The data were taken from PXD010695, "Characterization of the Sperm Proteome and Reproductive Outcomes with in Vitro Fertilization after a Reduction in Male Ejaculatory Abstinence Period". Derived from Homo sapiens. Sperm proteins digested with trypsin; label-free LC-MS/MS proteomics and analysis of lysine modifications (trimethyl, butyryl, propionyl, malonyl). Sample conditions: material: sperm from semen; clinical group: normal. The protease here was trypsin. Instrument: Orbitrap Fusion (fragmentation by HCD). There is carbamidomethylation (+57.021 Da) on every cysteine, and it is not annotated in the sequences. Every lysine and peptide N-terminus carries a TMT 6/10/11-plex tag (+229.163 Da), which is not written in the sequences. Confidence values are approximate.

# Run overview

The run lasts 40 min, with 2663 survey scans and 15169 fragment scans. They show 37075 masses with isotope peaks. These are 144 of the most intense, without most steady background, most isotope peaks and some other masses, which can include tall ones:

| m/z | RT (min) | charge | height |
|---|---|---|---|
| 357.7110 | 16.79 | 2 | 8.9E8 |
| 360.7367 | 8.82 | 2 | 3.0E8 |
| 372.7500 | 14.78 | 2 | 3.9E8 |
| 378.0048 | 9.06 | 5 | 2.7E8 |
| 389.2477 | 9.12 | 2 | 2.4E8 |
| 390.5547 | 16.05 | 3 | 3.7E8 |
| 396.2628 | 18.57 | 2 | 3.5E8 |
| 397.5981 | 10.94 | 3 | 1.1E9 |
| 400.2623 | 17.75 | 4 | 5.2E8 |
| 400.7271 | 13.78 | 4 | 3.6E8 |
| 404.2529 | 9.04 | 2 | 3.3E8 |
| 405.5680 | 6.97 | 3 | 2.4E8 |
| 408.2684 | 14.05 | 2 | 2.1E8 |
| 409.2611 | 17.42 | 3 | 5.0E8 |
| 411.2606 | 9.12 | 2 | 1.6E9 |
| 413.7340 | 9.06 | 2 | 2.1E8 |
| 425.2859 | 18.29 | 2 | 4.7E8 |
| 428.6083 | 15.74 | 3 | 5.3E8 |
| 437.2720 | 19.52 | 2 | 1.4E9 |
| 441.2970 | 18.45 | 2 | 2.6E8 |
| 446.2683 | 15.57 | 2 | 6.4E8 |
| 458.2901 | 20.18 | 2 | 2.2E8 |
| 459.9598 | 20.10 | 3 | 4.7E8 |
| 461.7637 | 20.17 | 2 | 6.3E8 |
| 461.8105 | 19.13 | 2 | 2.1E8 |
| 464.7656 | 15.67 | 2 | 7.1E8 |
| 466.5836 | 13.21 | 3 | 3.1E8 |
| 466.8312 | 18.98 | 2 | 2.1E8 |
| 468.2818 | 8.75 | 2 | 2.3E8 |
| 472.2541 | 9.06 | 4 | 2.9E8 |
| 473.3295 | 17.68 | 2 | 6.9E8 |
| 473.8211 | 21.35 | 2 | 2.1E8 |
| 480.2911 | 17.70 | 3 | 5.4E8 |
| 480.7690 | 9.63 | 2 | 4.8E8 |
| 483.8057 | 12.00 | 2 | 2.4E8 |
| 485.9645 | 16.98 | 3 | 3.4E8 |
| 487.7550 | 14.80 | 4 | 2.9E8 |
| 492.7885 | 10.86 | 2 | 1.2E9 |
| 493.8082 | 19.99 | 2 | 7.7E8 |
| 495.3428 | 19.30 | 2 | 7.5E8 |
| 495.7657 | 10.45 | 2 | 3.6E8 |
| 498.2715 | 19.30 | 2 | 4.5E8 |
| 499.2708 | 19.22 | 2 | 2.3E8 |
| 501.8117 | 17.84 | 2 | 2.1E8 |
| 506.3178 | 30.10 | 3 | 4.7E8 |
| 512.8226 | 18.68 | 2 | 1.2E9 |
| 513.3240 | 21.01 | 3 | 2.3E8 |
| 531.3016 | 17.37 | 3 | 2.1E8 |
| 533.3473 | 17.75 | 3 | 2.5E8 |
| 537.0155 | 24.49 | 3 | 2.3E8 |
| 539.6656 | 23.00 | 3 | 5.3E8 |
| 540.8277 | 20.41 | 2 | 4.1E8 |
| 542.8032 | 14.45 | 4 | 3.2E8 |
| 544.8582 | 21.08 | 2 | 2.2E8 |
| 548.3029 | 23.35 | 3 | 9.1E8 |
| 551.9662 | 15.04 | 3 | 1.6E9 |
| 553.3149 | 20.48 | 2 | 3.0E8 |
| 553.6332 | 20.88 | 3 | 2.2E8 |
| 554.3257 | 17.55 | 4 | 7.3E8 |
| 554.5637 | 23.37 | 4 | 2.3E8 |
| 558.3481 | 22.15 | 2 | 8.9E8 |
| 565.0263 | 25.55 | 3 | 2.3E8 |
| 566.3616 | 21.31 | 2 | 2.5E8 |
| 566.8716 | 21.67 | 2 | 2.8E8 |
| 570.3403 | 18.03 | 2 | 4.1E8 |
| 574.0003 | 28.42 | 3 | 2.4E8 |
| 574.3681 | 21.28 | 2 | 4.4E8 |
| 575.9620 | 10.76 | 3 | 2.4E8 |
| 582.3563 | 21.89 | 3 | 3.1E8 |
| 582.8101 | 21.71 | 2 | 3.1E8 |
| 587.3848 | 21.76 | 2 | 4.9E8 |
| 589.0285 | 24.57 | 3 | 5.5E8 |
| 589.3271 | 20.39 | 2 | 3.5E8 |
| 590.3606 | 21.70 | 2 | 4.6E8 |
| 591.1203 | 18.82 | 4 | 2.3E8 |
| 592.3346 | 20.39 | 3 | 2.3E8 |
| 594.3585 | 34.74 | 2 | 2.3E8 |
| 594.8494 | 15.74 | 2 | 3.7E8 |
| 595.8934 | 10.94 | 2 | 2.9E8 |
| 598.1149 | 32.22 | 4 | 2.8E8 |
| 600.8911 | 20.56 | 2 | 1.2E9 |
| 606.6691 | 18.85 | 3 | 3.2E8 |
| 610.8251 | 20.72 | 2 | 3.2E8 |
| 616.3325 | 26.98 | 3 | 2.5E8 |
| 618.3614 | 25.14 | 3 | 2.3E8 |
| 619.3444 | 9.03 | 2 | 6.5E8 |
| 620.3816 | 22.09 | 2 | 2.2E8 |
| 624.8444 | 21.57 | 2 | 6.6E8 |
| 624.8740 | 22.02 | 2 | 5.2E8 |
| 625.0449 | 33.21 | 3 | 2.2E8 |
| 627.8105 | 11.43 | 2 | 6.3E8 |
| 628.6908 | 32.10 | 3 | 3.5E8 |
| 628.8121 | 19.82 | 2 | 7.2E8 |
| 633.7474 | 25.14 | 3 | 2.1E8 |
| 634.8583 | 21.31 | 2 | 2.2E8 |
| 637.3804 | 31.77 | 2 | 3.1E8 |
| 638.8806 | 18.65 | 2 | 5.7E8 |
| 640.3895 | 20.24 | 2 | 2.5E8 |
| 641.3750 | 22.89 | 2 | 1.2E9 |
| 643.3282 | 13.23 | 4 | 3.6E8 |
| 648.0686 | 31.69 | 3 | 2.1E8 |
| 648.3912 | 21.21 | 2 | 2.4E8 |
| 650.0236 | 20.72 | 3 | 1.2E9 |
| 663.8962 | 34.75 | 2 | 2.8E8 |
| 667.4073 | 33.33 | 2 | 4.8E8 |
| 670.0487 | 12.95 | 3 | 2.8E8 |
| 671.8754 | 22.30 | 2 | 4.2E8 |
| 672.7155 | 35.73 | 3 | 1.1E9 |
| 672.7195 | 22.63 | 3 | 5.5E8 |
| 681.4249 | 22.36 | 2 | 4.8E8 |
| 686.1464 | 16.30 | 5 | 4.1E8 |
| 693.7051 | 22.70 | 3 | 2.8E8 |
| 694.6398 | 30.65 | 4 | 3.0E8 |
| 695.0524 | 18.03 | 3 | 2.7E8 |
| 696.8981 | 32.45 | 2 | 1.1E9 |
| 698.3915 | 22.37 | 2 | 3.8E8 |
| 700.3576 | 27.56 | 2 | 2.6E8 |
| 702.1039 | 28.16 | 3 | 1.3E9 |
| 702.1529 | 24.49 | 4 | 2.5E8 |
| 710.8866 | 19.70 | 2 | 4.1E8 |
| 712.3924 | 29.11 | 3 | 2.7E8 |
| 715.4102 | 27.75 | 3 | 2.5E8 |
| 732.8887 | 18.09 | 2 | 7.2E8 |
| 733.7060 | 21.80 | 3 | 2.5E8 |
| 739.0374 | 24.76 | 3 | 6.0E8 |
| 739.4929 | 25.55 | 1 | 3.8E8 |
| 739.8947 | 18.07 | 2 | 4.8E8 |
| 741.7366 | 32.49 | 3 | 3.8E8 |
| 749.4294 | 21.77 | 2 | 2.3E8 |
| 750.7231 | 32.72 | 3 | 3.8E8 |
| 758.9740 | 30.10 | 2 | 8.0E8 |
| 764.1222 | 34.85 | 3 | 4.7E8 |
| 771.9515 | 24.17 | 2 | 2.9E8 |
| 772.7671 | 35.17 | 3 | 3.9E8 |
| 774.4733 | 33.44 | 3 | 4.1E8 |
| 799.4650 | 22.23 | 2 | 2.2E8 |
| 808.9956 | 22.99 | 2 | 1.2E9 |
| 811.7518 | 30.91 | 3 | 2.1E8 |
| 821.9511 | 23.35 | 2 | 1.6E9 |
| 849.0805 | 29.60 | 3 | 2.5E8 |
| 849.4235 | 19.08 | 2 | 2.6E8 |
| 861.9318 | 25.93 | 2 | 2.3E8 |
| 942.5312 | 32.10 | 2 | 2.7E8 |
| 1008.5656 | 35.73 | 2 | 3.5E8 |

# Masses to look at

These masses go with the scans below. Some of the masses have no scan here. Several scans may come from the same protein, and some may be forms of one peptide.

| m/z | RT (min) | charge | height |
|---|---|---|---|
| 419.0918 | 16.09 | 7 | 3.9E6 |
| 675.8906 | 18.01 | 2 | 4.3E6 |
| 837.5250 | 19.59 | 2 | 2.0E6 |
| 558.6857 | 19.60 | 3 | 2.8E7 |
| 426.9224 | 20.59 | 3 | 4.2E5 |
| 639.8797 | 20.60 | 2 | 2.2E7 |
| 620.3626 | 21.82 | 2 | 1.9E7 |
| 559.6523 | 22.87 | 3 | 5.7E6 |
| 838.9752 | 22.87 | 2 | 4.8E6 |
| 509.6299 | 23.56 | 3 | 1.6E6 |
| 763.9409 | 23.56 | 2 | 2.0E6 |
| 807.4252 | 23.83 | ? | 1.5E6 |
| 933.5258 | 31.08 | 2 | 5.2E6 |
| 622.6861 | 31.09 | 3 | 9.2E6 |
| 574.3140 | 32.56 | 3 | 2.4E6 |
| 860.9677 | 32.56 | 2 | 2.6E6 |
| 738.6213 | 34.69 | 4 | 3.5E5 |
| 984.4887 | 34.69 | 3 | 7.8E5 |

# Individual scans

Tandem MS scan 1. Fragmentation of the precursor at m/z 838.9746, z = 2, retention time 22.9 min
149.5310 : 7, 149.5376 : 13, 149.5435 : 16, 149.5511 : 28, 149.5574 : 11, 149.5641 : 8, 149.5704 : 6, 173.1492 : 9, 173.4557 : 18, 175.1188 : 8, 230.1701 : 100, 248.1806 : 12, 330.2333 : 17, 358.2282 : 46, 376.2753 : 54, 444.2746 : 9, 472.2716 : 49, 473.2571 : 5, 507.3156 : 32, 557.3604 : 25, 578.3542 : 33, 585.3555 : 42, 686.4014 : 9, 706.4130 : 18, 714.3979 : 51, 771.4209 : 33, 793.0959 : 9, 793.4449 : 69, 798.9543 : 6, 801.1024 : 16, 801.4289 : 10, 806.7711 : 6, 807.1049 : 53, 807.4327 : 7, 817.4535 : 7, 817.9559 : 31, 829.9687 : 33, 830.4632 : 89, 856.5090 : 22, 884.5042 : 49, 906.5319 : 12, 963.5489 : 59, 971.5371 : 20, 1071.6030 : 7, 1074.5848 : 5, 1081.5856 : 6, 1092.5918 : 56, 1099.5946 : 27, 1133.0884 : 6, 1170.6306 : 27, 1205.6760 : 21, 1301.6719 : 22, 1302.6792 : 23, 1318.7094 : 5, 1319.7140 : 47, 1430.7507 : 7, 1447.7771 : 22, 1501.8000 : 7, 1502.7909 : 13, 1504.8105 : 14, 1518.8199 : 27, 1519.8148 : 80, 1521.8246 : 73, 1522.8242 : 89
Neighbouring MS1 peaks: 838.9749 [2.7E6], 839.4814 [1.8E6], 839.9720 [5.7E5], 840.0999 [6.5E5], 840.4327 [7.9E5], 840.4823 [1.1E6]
Best match: QNIEGISQAMK, probability 99%
From: Dynein axonemal heavy chain 17 (DNAH17, Q9UFH2)
Explained peaks: {"intact tag": 230.1701, "a1": 330.2333, "b1": 358.2282, "y1": 376.2753, "a2": 444.2746, "b2": 472.2716, "y2": 507.3156, "a3": 557.3604, "y3": 578.3542, "b3": 585.3555, "a4": 686.4014, "y4": 706.4130, "b4": 714.3979, "b5": 771.4209, "y5": 793.4449, "precursor-18^2": 829.9687, "precursor-17^2": 830.4632, "a6": 856.5090, "b6": 884.5042, "y6": 906.5319, "y7": 963.5489, "b7": 971.5371, "a8": 1071.6030, "y8-18": 1074.5848, "b8-18": 1081.5856, "y8": 1092.5918, "b8": 1099.5946, "b9": 1170.6306, "y9": 1205.6760, "b10": 1301.6719, "b10 M+1": 1302.6792, "y10": 1319.7140}

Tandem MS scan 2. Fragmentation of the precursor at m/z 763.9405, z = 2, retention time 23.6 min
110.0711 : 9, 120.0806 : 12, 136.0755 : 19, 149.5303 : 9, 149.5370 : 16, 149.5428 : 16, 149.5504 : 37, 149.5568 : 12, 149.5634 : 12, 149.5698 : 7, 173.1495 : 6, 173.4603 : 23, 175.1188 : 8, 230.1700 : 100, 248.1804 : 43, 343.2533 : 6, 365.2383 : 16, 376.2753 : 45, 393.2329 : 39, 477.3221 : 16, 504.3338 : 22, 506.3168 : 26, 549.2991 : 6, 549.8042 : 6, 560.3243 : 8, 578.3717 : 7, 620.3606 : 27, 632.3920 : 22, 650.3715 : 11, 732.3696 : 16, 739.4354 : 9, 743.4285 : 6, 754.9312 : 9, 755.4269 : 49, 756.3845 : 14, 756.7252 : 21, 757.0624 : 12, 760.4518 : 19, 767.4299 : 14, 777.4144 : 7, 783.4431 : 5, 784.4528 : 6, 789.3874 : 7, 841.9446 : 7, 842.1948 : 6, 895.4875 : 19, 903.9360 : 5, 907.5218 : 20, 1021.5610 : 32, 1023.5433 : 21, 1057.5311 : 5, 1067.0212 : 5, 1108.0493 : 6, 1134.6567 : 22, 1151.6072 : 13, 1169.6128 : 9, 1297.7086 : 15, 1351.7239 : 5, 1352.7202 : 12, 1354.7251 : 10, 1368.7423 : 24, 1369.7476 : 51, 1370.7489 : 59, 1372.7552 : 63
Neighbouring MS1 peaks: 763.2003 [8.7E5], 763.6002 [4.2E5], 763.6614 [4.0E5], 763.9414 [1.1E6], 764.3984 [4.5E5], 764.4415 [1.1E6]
Best match: YLNFQQQK, probability 99%
From: Dynein axonemal heavy chain 17 (DNAH17, Q9UFH2)
Explained peaks: {"imm(F)": 120.0806, "imm(Y)": 136.0755, "intact tag": 230.1700, "a1": 365.2383, "y1": 376.2753, "b1": 393.2329, "y2": 504.3338, "b2": 506.3168, "b3": 620.3606, "y3": 632.3920, "a4": 739.4354, "y4-17": 743.4285, "precursor-18^2": 754.9312, "precursor-17^2": 755.4269, "y4": 760.4518, "b4": 767.4299, "b5": 895.4875, "y5": 907.5218, "y6": 1021.5610, "b6": 1023.5433, "y7": 1134.6567, "b7": 1151.6072}

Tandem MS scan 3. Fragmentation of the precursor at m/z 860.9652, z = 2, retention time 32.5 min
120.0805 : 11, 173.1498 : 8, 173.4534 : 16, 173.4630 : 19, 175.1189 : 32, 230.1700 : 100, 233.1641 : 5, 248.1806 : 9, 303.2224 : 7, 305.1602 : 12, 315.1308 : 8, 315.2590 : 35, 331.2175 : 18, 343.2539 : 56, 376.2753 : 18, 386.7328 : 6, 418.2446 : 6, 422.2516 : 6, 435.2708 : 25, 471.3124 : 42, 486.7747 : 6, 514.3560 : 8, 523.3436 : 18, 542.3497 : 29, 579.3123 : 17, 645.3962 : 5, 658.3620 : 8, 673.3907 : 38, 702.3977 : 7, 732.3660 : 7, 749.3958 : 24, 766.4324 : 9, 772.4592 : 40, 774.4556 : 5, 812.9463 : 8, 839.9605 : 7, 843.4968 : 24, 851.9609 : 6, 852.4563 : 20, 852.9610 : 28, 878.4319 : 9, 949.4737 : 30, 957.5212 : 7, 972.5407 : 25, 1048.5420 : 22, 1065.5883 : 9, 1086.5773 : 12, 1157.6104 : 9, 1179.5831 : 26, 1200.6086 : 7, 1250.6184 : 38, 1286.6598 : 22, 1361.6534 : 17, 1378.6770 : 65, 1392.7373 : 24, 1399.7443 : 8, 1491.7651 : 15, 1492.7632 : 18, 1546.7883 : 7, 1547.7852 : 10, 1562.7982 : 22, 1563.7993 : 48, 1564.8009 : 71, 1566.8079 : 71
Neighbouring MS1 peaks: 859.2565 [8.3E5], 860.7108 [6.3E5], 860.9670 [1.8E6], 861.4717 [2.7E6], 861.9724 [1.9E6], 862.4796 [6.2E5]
Best match: IQAMVAENAELFR, probability 99%
From: Dynein axonemal heavy chain 17 (DNAH17, Q9UFH2)
Explained peaks: {"imm(F)": 120.0805, "y1": 175.1189, "intact tag": 230.1700, "y2-17": 305.1602, "internal AEN": 315.1308, "a1": 315.2590, "b1": 343.2539, "y3-17": 418.2446, "y3": 435.2708, "b2": 471.3124, "a3": 514.3560, "b3": 542.3497, "a4": 645.3962, "b4": 673.3907, "y6-17": 732.3660, "y6": 749.3958, "b5": 772.4592, "b6": 843.4968, "precursor-18^2": 851.9609, "precursor-17^2": 852.4563, "precursor-17^2 M+1": 852.9610, "y7": 878.4319, "y8": 949.4737, "b7": 972.5407, "y9": 1048.5420, "b8": 1086.5773, "b9": 1157.6104, "y10": 1179.5831, "y11": 1250.6184, "b10": 1286.6598, "y12-17": 1361.6534, "y12": 1378.6770, "b11": 1399.7443}

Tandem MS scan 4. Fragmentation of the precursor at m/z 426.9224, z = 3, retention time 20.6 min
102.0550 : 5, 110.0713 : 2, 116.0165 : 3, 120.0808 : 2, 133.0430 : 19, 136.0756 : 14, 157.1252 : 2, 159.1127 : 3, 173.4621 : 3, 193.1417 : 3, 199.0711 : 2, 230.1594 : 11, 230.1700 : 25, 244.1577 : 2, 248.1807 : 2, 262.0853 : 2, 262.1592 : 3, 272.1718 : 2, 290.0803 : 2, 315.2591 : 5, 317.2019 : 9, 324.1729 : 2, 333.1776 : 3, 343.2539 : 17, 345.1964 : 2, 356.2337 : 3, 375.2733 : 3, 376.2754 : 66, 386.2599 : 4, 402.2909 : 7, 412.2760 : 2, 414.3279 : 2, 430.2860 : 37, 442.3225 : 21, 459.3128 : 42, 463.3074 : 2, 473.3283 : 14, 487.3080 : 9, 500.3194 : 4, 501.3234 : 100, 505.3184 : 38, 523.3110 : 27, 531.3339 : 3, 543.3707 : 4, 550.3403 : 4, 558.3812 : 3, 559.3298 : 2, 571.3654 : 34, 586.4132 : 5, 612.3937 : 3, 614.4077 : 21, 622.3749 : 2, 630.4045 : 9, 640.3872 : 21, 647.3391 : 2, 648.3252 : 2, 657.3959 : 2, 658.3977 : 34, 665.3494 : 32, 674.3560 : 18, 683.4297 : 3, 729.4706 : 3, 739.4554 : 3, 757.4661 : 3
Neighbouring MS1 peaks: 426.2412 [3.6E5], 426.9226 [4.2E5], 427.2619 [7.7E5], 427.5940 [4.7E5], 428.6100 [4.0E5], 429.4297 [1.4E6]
Best match: SLAICEK, probability 99%
From: Dynein axonemal heavy chain 17 (DNAH17, Q9UFH2)
Explained peaks: {"imm(E)": 102.0550, "imm(C(cam))": 133.0430, "intact tag": 230.1700, "y2-18^2": 244.1577, "internal CE-28": 262.0853, "internal CE": 290.0803, "b1": 317.2019, "y3-18^2": 324.1729, "y3^2": 333.1776, "y1": 376.2754, "a2": 402.2909, "b2-18": 412.2760, "b2": 430.2860, "a3": 473.3283, "y2-18": 487.3080, "b3": 501.3234, "y2": 505.3184, "a4": 586.4132, "b4": 614.4077, "y3-18": 647.3391, "y3-17": 648.3252, "y3": 665.3494}
Likely also present: LVESVM(+15.99)K (3+), giving b2 442.3225, y2 523.3110, b3 571.3654, y3 622.3749, b4 658.3977, b5 757.4661

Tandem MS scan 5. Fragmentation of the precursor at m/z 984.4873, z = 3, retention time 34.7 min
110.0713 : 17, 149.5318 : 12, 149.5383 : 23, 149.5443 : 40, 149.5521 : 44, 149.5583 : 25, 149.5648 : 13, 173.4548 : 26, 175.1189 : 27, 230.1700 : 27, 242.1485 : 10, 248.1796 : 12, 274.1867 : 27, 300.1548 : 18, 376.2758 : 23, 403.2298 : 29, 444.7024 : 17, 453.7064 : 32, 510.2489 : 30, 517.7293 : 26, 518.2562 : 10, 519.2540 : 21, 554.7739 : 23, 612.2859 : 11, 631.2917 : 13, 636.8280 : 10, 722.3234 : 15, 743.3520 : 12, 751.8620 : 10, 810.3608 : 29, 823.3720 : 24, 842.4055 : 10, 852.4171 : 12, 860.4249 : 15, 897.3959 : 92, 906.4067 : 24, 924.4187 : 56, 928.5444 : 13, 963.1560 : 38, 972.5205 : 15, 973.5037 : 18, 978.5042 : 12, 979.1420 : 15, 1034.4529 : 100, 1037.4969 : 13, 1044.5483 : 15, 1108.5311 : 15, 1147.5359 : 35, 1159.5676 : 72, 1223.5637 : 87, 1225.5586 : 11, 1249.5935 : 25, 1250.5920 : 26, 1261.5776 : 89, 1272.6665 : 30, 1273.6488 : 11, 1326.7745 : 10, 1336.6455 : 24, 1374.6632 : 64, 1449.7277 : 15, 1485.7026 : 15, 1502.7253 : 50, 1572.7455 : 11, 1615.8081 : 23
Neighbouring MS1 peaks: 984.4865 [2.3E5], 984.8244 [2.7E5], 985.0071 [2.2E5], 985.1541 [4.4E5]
Best match: M(+15.99)SEETTLADLLQLNLHSYEDEVR, probability 99%
From: Dynein axonemal heavy chain 17 (DNAH17, Q9UFH2)
Explained peaks: {"imm(H)": 110.0713, "y1": 175.1189, "intact tag": 230.1700, "internal LQ": 242.1485, "y2": 274.1867, "internal LAD": 300.1548, "y3": 403.2298, "y8^2": 517.7293, "y4": 518.2562, "y10^2": 631.2917, "b4": 722.3234, "y12-17^2": 743.3520, "y12^2": 751.8620, "y6": 810.3608, "b5": 823.3720, "y7": 897.3959, "b6-18": 906.4067, "b6": 924.4187, "precursor-64^3": 963.1560, "b7-64": 973.5037, "y8": 1034.4529, "b7": 1037.4969, "b8": 1108.5311, "y9": 1147.5359, "b9-64": 1159.5676, "b9": 1223.5637, "y10": 1261.5776, "b10": 1336.6455, "y11": 1374.6632, "b11": 1449.7277, "y12-17": 1485.7026, "y12": 1502.7253, "y13": 1615.8081}

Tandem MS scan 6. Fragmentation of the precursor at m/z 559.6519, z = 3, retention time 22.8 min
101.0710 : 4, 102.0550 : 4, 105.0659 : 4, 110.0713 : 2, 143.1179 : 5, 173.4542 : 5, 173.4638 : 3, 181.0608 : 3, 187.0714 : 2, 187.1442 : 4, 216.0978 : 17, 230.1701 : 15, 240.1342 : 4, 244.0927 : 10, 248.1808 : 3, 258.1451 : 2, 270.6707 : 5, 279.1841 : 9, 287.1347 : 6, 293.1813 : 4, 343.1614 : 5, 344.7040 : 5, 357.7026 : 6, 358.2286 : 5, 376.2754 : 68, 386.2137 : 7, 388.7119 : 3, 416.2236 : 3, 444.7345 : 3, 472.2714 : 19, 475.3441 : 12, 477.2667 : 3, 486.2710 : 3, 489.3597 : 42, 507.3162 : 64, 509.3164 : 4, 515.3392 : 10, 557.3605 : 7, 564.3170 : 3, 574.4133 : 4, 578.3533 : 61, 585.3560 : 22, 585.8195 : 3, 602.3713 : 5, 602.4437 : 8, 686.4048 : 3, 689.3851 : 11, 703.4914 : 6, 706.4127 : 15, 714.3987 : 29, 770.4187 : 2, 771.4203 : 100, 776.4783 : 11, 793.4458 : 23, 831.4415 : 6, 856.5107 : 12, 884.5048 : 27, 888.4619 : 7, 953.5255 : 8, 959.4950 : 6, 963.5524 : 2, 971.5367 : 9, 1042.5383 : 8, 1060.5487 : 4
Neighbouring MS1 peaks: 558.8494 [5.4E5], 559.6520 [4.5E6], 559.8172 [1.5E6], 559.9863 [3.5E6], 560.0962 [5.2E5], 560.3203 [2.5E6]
The same neutral mass as scan 1, at another charge and at about the same time. Recurring here: scan 1's b6, b7, y1, y2, y3, y4, y5 and y7.
Best match: QNIEGISQAMK, probability 99%
From: Dynein axonemal heavy chain 17 (DNAH17, Q9UFH2)
Explained peaks: {"imm(Q)": 101.0710, "imm(E)": 102.0550, "internal EG": 187.0714, "internal SQ": 216.0978, "intact tag": 230.1701, "internal GIS-18": 240.1342, "internal GIS": 258.1451, "internal SQA": 287.1347, "b1": 358.2286, "y1": 376.2754, "y5-17^2": 388.7119, "b2": 472.2714, "y2": 507.3162, "a3": 557.3605, "y3": 578.3533, "b3": 585.3560, "a4": 686.4048, "y4-17": 689.3851, "y4": 706.4127, "b4": 714.3987, "b5": 771.4203, "y5": 793.4458, "a6": 856.5107, "b6": 884.5048, "b7-18": 953.5255, "y7": 963.5524, "b7": 971.5367}

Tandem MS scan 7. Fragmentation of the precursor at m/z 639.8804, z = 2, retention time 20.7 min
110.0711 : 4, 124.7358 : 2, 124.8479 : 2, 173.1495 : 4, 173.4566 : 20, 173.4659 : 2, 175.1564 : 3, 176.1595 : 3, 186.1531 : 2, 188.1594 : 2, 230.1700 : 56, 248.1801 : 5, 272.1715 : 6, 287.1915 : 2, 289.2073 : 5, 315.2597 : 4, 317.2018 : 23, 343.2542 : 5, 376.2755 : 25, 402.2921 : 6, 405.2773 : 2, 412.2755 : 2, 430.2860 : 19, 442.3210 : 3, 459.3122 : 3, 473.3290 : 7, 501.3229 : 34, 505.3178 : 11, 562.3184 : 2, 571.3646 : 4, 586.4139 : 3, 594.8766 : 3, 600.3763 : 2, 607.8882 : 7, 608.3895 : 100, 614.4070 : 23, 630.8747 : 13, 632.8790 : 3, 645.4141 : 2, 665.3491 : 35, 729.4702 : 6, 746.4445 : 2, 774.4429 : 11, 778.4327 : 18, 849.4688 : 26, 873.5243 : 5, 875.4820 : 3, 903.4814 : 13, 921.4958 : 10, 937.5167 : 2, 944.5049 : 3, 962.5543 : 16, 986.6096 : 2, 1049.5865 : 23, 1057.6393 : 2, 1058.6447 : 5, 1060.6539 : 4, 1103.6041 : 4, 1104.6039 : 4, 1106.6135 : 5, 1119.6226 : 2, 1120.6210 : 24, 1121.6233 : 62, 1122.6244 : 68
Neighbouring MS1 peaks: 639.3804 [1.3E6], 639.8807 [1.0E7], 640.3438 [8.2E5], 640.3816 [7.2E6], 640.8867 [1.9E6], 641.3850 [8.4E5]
Same neutral mass as scan 4, at another charge and at about the same time. Recurring here: scan 4's b1, b2, b3, b4, y1, y2 and y3.
Best match: SLAICEK, probability 99%
From: Dynein axonemal heavy chain 17 (DNAH17, Q9UFH2)
Explained peaks: {"intact tag": 230.1700, "a1": 289.2073, "b1": 317.2018, "y1": 376.2755, "a2": 402.2921, "b2-18": 412.2755, "b2": 430.2860, "a3": 473.3290, "b3": 501.3229, "y2": 505.3178, "a4": 586.4139, "b4": 614.4070, "precursor-18^2": 630.8747, "y3": 665.3491, "a5": 746.4445, "b5": 774.4429, "y4": 778.4327, "y5": 849.4688, "a6": 875.4820, "b6": 903.4814, "y6": 962.5543}

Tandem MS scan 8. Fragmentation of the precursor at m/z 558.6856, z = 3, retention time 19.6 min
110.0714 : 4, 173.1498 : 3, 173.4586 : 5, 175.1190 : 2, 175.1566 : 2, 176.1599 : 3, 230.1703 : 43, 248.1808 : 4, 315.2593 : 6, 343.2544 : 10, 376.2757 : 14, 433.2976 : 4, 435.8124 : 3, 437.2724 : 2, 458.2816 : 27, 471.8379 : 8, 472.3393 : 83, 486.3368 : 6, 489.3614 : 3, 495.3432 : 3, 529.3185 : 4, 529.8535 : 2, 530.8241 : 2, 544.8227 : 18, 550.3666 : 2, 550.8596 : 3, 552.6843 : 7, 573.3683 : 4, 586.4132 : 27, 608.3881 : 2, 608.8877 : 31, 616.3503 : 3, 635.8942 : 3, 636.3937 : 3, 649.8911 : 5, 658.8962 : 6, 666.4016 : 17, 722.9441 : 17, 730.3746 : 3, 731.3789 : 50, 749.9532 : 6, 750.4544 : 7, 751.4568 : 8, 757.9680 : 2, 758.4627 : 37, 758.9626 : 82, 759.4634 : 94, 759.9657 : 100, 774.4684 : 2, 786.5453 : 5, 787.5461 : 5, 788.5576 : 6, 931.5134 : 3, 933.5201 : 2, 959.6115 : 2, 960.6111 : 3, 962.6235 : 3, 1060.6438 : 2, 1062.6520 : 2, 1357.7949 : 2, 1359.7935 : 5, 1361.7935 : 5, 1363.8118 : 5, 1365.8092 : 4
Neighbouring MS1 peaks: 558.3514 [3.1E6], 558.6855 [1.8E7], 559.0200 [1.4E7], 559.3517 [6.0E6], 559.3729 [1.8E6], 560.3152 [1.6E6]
Best match: LDASDKPLK, probability 99%
From: Dynein axonemal heavy chain 17 (DNAH17, Q9UFH2)
Explained peaks: {"intact tag": 230.1703, "a1": 315.2593, "b1": 343.2544, "y1": 376.2757, "b2": 458.2816, "y4^2": 472.3393, "y2": 489.3614, "b3": 529.3185, "y5^2": 529.8535, "b6^2": 544.8227, "precursor-18^3": 552.6843, "y6^2": 573.3683, "y3": 586.4132, "y7^2": 608.8877, "b4": 616.3503, "b8^2": 649.8911, "y8^2": 666.4016, "b5": 731.3789}

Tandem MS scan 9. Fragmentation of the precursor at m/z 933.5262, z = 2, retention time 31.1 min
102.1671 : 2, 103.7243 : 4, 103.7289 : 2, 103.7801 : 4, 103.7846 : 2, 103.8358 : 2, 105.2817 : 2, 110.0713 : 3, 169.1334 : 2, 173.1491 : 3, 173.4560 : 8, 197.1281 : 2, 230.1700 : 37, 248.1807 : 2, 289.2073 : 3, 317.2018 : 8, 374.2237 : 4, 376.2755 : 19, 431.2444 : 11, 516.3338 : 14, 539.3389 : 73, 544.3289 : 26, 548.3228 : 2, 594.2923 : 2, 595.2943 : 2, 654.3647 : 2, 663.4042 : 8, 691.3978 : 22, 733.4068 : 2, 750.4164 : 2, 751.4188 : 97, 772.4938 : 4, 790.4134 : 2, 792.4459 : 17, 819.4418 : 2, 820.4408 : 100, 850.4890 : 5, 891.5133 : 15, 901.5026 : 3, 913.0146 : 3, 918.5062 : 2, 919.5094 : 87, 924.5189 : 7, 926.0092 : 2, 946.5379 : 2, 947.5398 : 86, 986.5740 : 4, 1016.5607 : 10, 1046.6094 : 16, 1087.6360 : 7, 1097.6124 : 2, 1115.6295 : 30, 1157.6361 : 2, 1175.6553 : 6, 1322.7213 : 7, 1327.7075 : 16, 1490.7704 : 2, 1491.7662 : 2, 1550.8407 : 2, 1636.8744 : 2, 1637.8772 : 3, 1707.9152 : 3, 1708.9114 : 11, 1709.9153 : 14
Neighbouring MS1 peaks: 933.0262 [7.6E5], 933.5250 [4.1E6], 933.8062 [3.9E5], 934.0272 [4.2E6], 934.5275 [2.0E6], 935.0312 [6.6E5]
Best match: SGGLFEVPVPDYK, probability 99%
From: Dynein axonemal heavy chain 17 (DNAH17, Q9UFH2)
Explained peaks: {"internal VP-28": 169.1334, "internal VP": 197.1281, "intact tag": 230.1700, "a1": 289.2073, "b1": 317.2018, "b2": 374.2237, "y1": 376.2755, "b3": 431.2444, "a4": 516.3338, "y2": 539.3389, "b4": 544.3289, "y3": 654.3647, "a5": 663.4042, "b5": 691.3978, "y4-18": 733.4068, "y4": 751.4188, "a6": 792.4459, "b6": 820.4408, "y5": 850.4890, "a7": 891.5133, "b7-18": 901.5026, "b7": 919.5094, "precursor-18^2": 924.5189, "y6": 947.5398, "b8": 1016.5607, "y7": 1046.6094, "a9": 1087.6360, "b9-18": 1097.6124, "b9": 1115.6295, "y8-18": 1157.6361, "y8": 1175.6553, "y9": 1322.7213, "b11": 1327.7075, "b12": 1490.7704, "b12 M+1": 1491.7662}

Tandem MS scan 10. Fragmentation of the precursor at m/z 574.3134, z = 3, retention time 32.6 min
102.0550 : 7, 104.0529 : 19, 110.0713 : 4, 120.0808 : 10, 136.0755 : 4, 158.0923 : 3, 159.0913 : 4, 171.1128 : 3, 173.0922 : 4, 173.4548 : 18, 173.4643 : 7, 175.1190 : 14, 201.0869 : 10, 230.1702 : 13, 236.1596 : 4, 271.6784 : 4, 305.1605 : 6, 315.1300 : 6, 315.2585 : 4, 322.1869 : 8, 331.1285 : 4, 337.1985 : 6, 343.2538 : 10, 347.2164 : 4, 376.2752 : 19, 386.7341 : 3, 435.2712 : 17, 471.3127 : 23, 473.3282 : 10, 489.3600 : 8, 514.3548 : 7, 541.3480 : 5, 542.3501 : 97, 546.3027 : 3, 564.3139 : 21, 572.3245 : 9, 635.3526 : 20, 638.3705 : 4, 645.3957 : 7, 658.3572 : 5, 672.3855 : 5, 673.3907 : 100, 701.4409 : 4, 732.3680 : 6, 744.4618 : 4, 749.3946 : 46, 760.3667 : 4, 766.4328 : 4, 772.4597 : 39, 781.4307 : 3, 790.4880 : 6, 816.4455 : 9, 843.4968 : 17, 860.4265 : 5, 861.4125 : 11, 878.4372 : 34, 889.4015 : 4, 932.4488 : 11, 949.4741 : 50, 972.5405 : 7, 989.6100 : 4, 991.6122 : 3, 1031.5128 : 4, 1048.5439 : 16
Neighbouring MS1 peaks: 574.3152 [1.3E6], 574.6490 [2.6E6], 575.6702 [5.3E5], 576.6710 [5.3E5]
The same neutral mass as scan 3, at another charge and at about the same time. Shared peaks include that scan's b6, b7, y1, y3, y6, y7, y8 and y9.
Best match: IQAMVAENAELFR, probability 99%
From: Dynein axonemal heavy chain 17 (DNAH17, Q9UFH2)
Explained peaks: {"imm(E)": 102.0550, "imm(M)": 104.0529, "imm(F)": 120.0808, "y1-17": 158.0923, "internal VA": 171.1128, "internal AE-28": 173.0922, "y1": 175.1190, "internal AE": 201.0869, "intact tag": 230.1702, "y2-17": 305.1605, "internal AEN": 315.1300, "a1": 315.2585, "y2": 322.1869, "b1": 343.2538, "y3": 435.2712, "b2": 471.3127, "a3": 514.3548, "b3": 542.3501, "y4-18": 546.3027, "y4": 564.3139, "y5": 635.3526, "a4": 645.3957, "b4": 673.3907, "y6-17": 732.3680, "a5": 744.4618, "y6": 749.3946, "b5": 772.4597, "b6": 843.4968, "y7-18": 860.4265, "y7-17": 861.4125, "y7": 878.4372, "y8-17": 932.4488, "y8": 949.4741, "b7": 972.5405, "y9-17": 1031.5128, "y9": 1048.5439}

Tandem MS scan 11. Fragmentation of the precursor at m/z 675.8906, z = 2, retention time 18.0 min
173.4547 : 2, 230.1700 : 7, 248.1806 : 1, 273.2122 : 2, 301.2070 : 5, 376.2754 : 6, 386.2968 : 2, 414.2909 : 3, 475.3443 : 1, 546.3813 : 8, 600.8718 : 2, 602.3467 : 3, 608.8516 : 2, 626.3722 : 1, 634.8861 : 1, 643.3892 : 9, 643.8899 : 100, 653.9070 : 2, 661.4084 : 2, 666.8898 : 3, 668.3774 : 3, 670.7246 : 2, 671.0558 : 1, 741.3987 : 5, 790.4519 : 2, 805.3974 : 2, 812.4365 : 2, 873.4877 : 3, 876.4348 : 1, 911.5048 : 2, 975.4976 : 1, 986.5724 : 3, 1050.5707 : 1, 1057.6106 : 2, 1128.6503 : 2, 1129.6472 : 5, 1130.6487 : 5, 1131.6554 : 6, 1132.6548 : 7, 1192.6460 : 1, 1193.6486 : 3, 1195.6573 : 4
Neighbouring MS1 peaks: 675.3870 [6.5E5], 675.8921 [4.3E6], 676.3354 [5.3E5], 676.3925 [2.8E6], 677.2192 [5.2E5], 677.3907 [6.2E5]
Best match: ALM(+15.99)EDAVK, probability 99%
From: Dynein axonemal heavy chain 17 (DNAH17, Q9UFH2)
Explained peaks: {"intact tag": 230.1700, "a1": 273.2122, "b1": 301.2070, "y1": 376.2754, "a2": 386.2968, "b2": 414.2909, "y2": 475.3443, "y3": 546.3813, "b4-64": 626.3722, "precursor-64^2": 643.8899, "y4": 661.4084, "precursor-18^2": 666.8898, "b5-64": 741.3987, "y5": 790.4519, "b5": 805.3974, "b6-64": 812.4365, "y6-64": 873.4877, "b6": 876.4348, "b7-64": 911.5048, "b7": 975.4976, "y7-64": 986.5724, "y7": 1050.5707}

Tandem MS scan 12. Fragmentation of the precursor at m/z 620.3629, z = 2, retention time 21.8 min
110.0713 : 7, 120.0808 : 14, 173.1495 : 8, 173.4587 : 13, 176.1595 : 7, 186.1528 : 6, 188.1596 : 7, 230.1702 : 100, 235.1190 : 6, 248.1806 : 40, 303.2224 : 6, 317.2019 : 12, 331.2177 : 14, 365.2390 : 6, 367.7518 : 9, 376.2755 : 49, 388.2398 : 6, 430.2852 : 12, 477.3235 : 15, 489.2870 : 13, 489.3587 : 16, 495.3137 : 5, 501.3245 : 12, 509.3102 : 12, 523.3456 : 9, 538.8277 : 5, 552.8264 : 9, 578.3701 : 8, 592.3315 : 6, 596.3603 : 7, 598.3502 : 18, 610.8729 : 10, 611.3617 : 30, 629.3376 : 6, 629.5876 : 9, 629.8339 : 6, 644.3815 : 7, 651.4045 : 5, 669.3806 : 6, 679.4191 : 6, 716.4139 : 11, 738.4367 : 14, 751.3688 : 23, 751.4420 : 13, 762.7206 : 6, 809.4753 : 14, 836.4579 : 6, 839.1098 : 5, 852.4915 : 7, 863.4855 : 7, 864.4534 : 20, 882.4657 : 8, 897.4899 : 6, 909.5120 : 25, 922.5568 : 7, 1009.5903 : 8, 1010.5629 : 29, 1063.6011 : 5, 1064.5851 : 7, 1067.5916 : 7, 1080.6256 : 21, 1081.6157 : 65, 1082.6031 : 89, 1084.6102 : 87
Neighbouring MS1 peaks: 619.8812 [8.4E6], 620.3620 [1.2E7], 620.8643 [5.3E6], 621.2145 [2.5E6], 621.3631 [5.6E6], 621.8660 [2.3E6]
Best match: TGTMMLK, probability 99%
From: Dynein axonemal heavy chain 17 (DNAH17, Q9UFH2)
Explained peaks: {"intact tag": 230.1702, "a1": 303.2224, "b1": 331.2177, "y1": 376.2755, "b2": 388.2398, "b3": 489.2870, "y2": 489.3587, "precursor-18^2": 611.3617, "b5": 751.3688, "y4": 751.4420, "a6": 836.4579, "y5": 852.4915, "b6": 864.4534, "y6": 909.5120}

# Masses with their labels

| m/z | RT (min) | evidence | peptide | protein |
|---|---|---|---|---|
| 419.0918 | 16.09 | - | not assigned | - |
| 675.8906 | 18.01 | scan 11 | ALM(+15.99)EDAVK | DNAH17 |
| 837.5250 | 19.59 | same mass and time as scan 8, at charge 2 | LDASDKPLK | DNAH17 |
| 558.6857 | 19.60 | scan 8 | LDASDKPLK | DNAH17 |
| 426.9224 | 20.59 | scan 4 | SLAICEK | DNAH17 |
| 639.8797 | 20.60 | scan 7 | SLAICEK | DNAH17 |
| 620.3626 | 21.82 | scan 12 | TGTMMLK | DNAH17 |
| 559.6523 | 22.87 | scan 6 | QNIEGISQAMK | DNAH17 |
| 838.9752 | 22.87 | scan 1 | QNIEGISQAMK | DNAH17 |
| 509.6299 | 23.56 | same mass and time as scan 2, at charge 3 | YLNFQQQK | DNAH17 |
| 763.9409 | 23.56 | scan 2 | YLNFQQQK | DNAH17 |
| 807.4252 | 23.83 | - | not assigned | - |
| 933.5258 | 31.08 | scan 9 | SGGLFEVPVPDYK | DNAH17 |
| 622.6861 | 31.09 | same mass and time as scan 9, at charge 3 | SGGLFEVPVPDYK | DNAH17 |
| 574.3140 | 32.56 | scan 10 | IQAMVAENAELFR | DNAH17 |
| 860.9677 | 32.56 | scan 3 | IQAMVAENAELFR | DNAH17 |
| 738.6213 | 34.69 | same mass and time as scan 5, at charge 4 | M(+15.99)SEETTLADLLQLNLHSYEDEVR | DNAH17 |
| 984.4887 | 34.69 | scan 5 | M(+15.99)SEETTLADLLQLNLHSYEDEVR | DNAH17 |

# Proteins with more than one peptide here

- Scans 1, 2, 3, 4, 5, 6, 7, 8, 9, 10, 11 and 12: 9 peptides of Dynein axonemal heavy chain 17 (DNAH17, Q9UFH2). These scans cover residues 687-694, 787-797, 839-851, 1255-1267, 1376-1398, 1434-1440, 1529-1536, 1559-1565 and 1620-1628 of its 4462 residues.